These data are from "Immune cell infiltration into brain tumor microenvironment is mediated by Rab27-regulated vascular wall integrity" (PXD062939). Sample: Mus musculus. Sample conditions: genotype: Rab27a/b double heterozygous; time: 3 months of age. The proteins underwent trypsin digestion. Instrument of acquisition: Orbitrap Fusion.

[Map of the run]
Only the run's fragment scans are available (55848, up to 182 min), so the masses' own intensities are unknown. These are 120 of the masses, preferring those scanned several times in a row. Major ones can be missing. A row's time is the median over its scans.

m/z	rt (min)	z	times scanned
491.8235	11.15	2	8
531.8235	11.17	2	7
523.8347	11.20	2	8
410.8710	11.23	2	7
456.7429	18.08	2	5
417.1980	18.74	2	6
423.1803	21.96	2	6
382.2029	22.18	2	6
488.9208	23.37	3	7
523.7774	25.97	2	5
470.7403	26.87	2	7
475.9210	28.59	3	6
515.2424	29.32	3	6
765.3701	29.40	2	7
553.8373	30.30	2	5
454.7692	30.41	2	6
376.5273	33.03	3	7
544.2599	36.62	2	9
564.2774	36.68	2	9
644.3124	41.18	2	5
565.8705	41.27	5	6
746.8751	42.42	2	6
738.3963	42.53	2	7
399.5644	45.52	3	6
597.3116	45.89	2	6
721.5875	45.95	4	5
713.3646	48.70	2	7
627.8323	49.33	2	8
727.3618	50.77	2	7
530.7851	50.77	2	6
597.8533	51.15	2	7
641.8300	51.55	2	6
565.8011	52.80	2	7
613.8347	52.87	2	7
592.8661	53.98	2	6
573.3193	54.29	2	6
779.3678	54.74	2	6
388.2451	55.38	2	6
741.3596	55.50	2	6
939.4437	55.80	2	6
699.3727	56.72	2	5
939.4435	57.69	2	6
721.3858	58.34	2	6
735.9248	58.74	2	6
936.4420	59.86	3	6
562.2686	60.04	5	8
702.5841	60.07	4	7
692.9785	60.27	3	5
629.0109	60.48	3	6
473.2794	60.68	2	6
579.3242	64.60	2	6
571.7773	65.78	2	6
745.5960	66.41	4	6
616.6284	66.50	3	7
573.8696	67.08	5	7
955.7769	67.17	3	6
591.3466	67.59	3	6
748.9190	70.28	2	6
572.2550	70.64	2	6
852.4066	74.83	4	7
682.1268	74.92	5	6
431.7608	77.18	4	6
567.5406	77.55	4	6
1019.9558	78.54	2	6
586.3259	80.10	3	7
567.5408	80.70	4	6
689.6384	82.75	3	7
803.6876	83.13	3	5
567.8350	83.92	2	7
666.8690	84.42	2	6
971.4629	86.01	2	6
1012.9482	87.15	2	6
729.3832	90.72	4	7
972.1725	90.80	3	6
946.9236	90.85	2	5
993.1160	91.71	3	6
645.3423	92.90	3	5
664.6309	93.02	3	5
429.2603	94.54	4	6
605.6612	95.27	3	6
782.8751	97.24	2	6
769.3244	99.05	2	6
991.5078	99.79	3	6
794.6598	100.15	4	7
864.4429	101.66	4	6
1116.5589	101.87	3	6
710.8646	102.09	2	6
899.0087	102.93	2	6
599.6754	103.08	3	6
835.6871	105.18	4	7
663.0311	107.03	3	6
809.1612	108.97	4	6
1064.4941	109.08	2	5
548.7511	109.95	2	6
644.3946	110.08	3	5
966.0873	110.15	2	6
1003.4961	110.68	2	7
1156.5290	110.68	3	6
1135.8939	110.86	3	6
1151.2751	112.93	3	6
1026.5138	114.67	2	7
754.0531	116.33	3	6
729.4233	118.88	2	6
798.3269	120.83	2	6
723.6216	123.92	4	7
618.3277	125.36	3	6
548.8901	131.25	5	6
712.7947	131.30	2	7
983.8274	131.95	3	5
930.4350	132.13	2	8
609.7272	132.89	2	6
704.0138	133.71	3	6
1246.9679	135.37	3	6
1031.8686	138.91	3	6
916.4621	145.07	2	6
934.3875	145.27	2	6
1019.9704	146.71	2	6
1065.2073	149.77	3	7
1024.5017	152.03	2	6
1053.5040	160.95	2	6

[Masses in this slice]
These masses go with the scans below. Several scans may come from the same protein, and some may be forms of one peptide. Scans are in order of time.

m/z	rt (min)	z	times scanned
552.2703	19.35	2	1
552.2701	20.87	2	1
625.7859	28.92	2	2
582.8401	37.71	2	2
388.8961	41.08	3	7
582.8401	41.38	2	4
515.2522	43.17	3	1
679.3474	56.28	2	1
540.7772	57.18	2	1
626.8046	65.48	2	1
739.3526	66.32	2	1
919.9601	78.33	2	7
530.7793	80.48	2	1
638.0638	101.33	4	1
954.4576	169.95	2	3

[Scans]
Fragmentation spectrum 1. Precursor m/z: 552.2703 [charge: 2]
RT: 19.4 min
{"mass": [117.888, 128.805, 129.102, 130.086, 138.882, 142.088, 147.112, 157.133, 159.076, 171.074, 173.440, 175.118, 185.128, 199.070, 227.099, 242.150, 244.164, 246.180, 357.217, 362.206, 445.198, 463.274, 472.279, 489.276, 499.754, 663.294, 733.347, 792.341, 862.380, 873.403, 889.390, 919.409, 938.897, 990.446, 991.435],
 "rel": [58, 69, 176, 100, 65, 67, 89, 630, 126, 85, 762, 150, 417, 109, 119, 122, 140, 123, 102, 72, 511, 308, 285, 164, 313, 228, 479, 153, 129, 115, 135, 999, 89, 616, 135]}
Peptide matches: {"LAGES(+27.99)ESNLR": "probable, 85%"}
From: Transitional endoplasmic reticulum ATPase (Vcp, Q01853)
Explained peaks: y8 (919.409); a2 (157.133); y9 (990.446); y6 (733.347); b2 (185.128); y4 (489.276); y1 (175.118); y7 (862.380); b3 (242.150)

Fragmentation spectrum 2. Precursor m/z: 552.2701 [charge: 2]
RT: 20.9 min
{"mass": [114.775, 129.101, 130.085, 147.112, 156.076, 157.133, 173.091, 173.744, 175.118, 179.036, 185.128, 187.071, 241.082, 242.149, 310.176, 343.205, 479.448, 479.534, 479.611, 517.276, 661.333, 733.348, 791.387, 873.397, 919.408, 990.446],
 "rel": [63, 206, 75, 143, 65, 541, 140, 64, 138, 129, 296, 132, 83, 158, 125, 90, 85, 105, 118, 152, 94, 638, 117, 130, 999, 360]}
Same precursor as scan 1, but 2 min later. A modification may sit on another residue here, which would move the fragments between the two sites. Recurring here: that scan's b2, b3, y1, y6, y8 and y9.
Peptide matches: {"LAGESES(+27.99)NLR": "favoured, 80%"}
From: Transitional endoplasmic reticulum ATPase (Vcp, Q01853), if the peptide is right
Explained peaks: y8 (919.408); y6 (733.348); a2 (157.133); y9 (990.446); b2 (185.128); b3 (242.149); y4 (517.276); y1 (175.118); int GE (187.071)

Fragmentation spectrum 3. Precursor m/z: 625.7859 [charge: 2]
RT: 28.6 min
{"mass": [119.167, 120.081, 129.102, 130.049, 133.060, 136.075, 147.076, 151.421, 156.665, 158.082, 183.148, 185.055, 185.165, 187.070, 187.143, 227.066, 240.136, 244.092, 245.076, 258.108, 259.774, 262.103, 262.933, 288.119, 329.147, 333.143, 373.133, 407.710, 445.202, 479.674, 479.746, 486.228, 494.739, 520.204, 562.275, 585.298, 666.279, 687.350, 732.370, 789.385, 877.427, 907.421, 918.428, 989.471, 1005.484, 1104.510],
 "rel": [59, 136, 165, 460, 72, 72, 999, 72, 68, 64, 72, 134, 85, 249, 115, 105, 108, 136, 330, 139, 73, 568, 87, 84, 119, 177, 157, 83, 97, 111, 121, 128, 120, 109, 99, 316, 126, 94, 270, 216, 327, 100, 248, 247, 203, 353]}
Peptide matches: {"KQNDVFGEADQ": "secure, 99%"}
From: Rab GDP dissociation inhibitor alpha (Gdi1, P50396)
Explained peaks: y1 (147.076); y2 (262.103); y1-NH3 (130.049); b10 (1104.510); y2-NH3 (245.076); b5 (585.298); b6 (732.370); int GE (187.070); b8 (918.428); b9 (989.471); b7 (789.385); y3 (333.143); int GEAD (373.133); int GEA (258.108); imm F (120.081); y2-H2O (244.092); b4 (486.228); y6 (666.279); int NDV (329.147); b2-NH3 (240.136)

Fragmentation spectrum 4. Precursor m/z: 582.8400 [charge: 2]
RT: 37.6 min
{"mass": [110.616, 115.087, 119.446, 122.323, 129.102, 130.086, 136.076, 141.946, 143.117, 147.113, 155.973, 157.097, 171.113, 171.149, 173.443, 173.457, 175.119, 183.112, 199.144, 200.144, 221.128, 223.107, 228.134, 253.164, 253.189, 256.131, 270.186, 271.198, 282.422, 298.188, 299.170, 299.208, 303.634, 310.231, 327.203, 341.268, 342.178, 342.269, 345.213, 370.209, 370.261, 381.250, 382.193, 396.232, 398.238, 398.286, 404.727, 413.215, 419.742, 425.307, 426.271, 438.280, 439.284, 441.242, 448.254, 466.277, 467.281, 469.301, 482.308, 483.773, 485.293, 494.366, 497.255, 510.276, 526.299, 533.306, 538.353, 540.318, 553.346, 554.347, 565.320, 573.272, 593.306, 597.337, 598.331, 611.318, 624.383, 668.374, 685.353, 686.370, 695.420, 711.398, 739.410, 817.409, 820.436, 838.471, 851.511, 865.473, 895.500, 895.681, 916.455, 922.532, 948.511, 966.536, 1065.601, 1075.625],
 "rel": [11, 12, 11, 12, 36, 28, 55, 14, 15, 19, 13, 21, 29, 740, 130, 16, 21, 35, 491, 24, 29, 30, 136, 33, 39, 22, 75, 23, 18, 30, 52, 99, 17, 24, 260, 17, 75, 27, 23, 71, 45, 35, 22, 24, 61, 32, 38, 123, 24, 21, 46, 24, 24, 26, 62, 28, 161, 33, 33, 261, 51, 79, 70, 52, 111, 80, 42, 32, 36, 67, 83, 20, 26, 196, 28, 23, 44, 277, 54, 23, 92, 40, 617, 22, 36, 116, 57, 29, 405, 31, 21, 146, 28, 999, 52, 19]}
Peptide matches: {"VVAGVAT(+27.99)ALAHK": "favoured, 80%"}
From: Hemoglobin subunit beta-1 (Hbb-b1, P02088) (or a close relative), if the peptide is right
Explained peaks: y10 (966.536); a2 (171.149); y7 (739.410); b2 (199.144); y9 (895.500); y6 (668.374); y10++ (483.773); b4 (327.203); int VAG (228.134); y8 (838.471); a4 (299.208); y11++ (533.306); y7++ (370.209); y9++ (448.254); int AGVA (299.170); y11 (1065.601); b5 (426.271); y1-H2O (129.102); int VA (171.113); y1-NH3 (130.086); y8++ (419.742); int GV (157.097); y1 (147.113); int VA-CO (143.117)

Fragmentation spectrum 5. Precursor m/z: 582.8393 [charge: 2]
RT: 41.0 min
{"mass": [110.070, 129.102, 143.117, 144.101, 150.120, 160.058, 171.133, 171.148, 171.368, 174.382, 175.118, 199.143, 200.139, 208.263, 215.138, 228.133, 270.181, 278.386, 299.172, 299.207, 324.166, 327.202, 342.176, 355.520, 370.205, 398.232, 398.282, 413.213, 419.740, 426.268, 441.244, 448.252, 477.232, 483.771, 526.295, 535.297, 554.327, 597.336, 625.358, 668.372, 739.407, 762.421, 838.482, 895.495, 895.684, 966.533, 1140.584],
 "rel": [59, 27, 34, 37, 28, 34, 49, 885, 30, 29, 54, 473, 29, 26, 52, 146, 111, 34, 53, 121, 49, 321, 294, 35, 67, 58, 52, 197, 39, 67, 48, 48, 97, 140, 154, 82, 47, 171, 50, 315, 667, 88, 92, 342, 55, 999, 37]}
Peptide matches: {"VVAGVAT(+27.99)ALAHK": "outside chance, 35%"}
From: Hemoglobin subunit beta-1 (Hbb-b1, P02088) (or a close relative), if the peptide is right
Explained peaks: y10 (966.533); a2 (171.148); y7 (739.407); b2 (199.143); y9 (895.495); b4 (327.202); y6 (668.372); int VAG (228.133); y10++ (483.771); a4 (299.207); b3 (270.181); y8 (838.482); b5 (426.268); y7++ (370.205); imm H (110.070); int AGVA (299.172); y9++ (448.252); y8++ (419.740); y1-H2O (129.102)

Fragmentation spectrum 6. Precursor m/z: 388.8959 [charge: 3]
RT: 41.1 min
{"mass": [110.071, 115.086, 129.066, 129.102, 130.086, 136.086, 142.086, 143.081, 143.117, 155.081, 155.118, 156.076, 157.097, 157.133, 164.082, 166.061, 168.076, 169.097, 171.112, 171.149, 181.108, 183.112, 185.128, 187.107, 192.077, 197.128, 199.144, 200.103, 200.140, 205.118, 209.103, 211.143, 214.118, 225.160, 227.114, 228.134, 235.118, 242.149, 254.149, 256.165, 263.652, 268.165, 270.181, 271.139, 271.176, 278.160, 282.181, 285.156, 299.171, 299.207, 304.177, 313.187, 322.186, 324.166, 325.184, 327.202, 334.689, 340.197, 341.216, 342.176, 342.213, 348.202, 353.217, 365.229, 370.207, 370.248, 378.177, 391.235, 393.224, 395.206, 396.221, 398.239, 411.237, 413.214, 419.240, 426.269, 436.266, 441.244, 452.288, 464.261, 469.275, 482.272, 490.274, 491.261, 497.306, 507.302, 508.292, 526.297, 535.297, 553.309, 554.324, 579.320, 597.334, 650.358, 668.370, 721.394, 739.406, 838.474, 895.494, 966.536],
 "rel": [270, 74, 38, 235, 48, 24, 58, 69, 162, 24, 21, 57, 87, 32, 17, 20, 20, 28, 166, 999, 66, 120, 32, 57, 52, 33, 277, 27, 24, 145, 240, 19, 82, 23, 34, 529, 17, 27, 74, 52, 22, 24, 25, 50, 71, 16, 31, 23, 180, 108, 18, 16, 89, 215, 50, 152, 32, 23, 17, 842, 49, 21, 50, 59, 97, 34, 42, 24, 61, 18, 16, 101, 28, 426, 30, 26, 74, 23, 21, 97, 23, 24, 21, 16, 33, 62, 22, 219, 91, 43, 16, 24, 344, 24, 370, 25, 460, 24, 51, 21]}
Peptide matches: {"VVAGVAT(+27.99)ALAHK": "outside chance, 20%", "VVAGVAAT(+27.99)LAHK": "outside chance, 15%"}
Two adjacent residues could be the other way round.
From: Hemoglobin subunit beta-1 (Hbb-b1, P02088) (or a close relative), if the peptide is right
Explained peaks for the leading candidate: a2 (171.149); int VAG (228.134); y7 (739.406); y6 (668.370); b2 (199.144); imm H (110.071); y1-H2O (129.102); y9+++ (299.171); b4 (327.202); a4 (299.207); y7++ (370.207); int LAH (322.186); int ALAH (393.224); int ALA (256.165); y9 (895.494); y1-NH3 (130.086); b6 (497.306); y6++ (334.689); b5 (426.269); b3 (270.181); y7-H2O (721.394); y8 (838.474); y6-H2O (650.358); y10 (966.536)

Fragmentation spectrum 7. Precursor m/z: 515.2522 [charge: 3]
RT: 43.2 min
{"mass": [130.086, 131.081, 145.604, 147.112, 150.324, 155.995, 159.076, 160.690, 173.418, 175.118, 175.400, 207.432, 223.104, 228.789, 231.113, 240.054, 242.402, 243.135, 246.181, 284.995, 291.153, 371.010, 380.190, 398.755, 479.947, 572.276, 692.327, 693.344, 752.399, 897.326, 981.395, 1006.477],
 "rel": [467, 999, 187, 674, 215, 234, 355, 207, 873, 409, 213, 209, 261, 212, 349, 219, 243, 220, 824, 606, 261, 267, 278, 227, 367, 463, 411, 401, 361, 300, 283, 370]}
Peptide matches: {"SALEHSVQC[+58.0055]AVDVK": "probable, 90%"}
From: Catalase (Cat, P24270)
Explained peaks: a2 (131.081); y2 (246.181); y1 (147.112); y1-NH3 (130.086); y10++ (572.276); y6 (692.327); y12++ (693.344); y9 (1006.477); b2 (159.076); int LEH (380.190); int LE (243.135)

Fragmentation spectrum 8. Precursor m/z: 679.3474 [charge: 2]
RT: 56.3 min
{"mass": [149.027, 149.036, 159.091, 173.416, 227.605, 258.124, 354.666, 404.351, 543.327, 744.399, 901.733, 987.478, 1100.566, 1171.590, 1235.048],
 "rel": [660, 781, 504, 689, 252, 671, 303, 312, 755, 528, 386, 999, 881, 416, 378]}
Peptide matches: {"WALS(+27.99)QSNPSALR": "uncertain, 40%"}
From: Transitional endoplasmic reticulum ATPase (Vcp, Q01853), if the peptide is right
Explained peaks: y9 (987.478); y10 (1100.566); y5 (543.327); b2 (258.124); y7 (744.399); imm W (159.091); y11 (1171.590)

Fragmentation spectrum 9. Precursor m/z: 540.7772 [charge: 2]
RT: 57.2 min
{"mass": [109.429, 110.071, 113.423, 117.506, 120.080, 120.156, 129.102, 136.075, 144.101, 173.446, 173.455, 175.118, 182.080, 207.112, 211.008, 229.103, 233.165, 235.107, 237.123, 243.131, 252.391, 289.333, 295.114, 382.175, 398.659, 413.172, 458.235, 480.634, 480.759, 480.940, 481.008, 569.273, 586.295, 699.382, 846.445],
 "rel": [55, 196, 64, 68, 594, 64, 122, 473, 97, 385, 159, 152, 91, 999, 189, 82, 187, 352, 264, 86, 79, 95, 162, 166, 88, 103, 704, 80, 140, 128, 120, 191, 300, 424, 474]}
Peptide matches: {"SFFLQPGER": "secure, 99%"}
From: Major vault protein (Mvp, Q9EQK5)
Explained peaks: a2 (207.112); y4 (458.235); imm F (120.080); y7 (846.445); y6 (699.382); b2 (235.107); y5 (586.295); y5-NH3 (569.273); b3 (382.175); y1 (175.118)

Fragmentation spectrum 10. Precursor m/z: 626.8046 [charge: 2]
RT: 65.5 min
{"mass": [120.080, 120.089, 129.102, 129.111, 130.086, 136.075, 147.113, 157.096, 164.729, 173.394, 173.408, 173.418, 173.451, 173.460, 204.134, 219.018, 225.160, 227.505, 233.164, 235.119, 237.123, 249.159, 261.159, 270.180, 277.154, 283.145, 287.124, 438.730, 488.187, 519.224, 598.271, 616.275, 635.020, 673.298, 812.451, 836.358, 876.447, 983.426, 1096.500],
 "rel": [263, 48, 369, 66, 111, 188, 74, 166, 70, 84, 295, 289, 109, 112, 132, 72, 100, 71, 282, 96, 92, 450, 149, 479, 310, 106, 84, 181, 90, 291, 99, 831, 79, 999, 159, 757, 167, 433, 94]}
Peptide matches: {"GVLFYGPPGC[+58.0055]GK": "probable, 90%"}
From: Transitional endoplasmic reticulum ATPase (Vcp, Q01853)
Explained peaks: y7 (673.298); y6 (616.275); y8 (836.358); b3 (270.180); y9 (983.426); a2 (129.102); y5 (519.224); int LF-CO (233.164); imm F (120.080); imm Y (136.075); b2 (157.096); int LF (261.159); y2 (204.134); y1-NH3 (130.086); y1 (147.113)

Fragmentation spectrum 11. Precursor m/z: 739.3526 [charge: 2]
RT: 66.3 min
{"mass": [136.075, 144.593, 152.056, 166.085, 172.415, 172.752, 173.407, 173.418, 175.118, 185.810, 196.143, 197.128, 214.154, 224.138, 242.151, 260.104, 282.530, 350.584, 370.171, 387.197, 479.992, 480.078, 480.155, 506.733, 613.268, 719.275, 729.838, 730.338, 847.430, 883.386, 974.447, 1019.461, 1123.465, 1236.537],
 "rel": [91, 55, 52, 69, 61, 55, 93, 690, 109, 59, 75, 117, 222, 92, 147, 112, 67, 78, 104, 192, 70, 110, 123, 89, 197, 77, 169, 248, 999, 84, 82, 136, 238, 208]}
Peptide matches: {"QLIC[+58.0055]DPSYIPDR": "probable, 90%"}
From: Rab GDP dissociation inhibitor alpha (Gdi1, P50396)
Explained peaks: y7 (847.430); p-H2O++ (730.338); y9 (1123.465); a2 (214.154); y10 (1236.537); b5-H2O (613.268); y3 (387.197); b2 (242.151); y1 (175.118); y3-NH3 (370.171); b2-H2O (224.138); imm Y (136.075)

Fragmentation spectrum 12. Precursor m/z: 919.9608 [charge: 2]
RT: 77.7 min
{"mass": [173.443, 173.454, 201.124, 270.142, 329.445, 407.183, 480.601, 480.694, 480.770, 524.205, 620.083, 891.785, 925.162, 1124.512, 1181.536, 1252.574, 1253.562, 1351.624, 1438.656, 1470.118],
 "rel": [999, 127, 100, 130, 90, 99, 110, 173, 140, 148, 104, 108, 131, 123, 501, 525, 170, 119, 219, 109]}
Peptide matches: {"SISISVAGGGGGFGAAGGFGGR": "probable, 90%"}
From: Keratin, type II cytoskeletal 2 epidermal (KRT2, P35908, Homo sapiens) (or a close relative), a common contaminant
Explained peaks: y16 (1252.574); y15 (1181.536); y18 (1438.656); b3-H2O (270.142); y14 (1124.512); y17 (1351.624); b2 (201.124)

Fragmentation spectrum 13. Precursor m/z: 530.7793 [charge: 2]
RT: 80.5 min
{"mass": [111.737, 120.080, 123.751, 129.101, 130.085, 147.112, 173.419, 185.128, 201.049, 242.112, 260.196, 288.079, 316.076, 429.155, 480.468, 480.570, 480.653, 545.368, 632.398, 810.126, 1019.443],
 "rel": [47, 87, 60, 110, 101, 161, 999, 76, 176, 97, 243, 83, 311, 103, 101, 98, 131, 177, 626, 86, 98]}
Peptide matches: {"(+27.99)-GDDLSTAILK": "probable, 85%"}
From: Transitional endoplasmic reticulum ATPase (Vcp, Q01853)
Explained peaks: y6 (632.398); b3 (316.076); y2 (260.196); y5 (545.368); b2 (201.049); y1 (147.112); y1-H2O (129.101); b4 (429.155); y1-NH3 (130.085); a3 (288.079); int AI (185.128)

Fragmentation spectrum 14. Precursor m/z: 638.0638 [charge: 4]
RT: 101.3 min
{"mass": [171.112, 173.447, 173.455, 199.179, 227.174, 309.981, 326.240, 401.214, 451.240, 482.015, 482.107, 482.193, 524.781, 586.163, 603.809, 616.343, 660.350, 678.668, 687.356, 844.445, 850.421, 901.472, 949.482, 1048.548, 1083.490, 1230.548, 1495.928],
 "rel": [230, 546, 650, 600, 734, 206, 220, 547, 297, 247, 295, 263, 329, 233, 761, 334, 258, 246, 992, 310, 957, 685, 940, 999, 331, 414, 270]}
Peptide matches: {"VASILHDDC[+58.0055]AFLSAFGDLSKPER": "probable, 90%"}
From: Endoplasmic reticulum resident protein 44 (Erp44, Q9D1Q6)
Explained peaks: y9 (1048.548); p+++ (850.421); y11++ (603.809); int IL (227.174); y8 (901.472); int IL-CO (199.179); y3 (401.214); b11 (1230.548); y5 (616.343); b10 (1083.490); y9++ (524.781); y7 (844.445); y8++ (451.240); y12++ (660.350); b2 (171.112)

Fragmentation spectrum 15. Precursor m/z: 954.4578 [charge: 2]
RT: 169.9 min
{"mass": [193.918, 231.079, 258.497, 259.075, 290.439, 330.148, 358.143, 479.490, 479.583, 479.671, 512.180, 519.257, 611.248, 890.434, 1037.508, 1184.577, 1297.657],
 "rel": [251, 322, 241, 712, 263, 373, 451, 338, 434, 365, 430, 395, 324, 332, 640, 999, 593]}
Peptide matches: {"[-17.0265]-QAAPC[+58.0055]VLFFDELDSIAK": "probable, 90%"}
From: Transitional endoplasmic reticulum ATPase (Vcp, Q01853)
Explained peaks: y10 (1184.577); int PC[+58.0055] (259.075); y9 (1037.508); y11 (1297.657); int PC[+58.0055]V (358.143); b5 (512.180); y9++ (519.257); y8 (890.434); b6 (611.248); int PC[+58.0055]-CO (231.079)

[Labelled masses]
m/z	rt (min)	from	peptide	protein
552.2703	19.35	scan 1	LAGES(+27.99)ESNLR	Vcp
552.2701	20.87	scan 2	LAGESES(+27.99)NLR (uncertain)	Vcp, if the peptide is right
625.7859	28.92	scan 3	KQNDVFGEADQ	Gdi1
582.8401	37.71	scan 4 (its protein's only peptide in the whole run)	VVAGVAT(+27.99)ALAHK (uncertain)	Hbb-b1 (or a close relative), if the peptide is right (rests on one peptide)
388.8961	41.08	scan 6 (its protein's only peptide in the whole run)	VVAGVAT(+27.99)ALAHK (only a guess)	Hbb-b1 (or a close relative), if the peptide is right (rests on one peptide)
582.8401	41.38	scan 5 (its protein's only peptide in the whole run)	VVAGVAT(+27.99)ALAHK (only a guess)	Hbb-b1 (or a close relative), if the peptide is right (rests on one peptide)
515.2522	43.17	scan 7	SALEHSVQC[+58.0055]AVDVK	Cat
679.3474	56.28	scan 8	WALS(+27.99)QSNPSALR (only a guess)	Vcp, if the peptide is right
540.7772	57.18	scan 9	SFFLQPGER	Mvp
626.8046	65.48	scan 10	GVLFYGPPGC[+58.0055]GK	Vcp
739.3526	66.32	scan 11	QLIC[+58.0055]DPSYIPDR	Gdi1
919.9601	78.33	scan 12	SISISVAGGGGGFGAAGGFGGR	KRT2 of Homo sapiens (or a close relative), a contaminant
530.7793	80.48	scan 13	(+27.99)-GDDLSTAILK	Vcp
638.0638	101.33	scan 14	VASILHDDC[+58.0055]AFLSAFGDLSKPER	Erp44
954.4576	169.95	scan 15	[-17.0265]-QAAPC[+58.0055]VLFFDELDSIAK	Vcp

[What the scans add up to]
- Scans 1, 10, 13 and 15: 4 peptides of Transitional endoplasmic reticulum ATPase (Vcp, Q01853). These scans cover residues 9-18, 278-287, 513-524 and 568-584 of its 806 residues. Scans 2 and 8 may belong here too.
- Scans 3 and 11: 2 peptides of Rab GDP dissociation inhibitor alpha (Gdi1, P50396). These scans cover residues 279-290 and 437-447 of its 447 residues.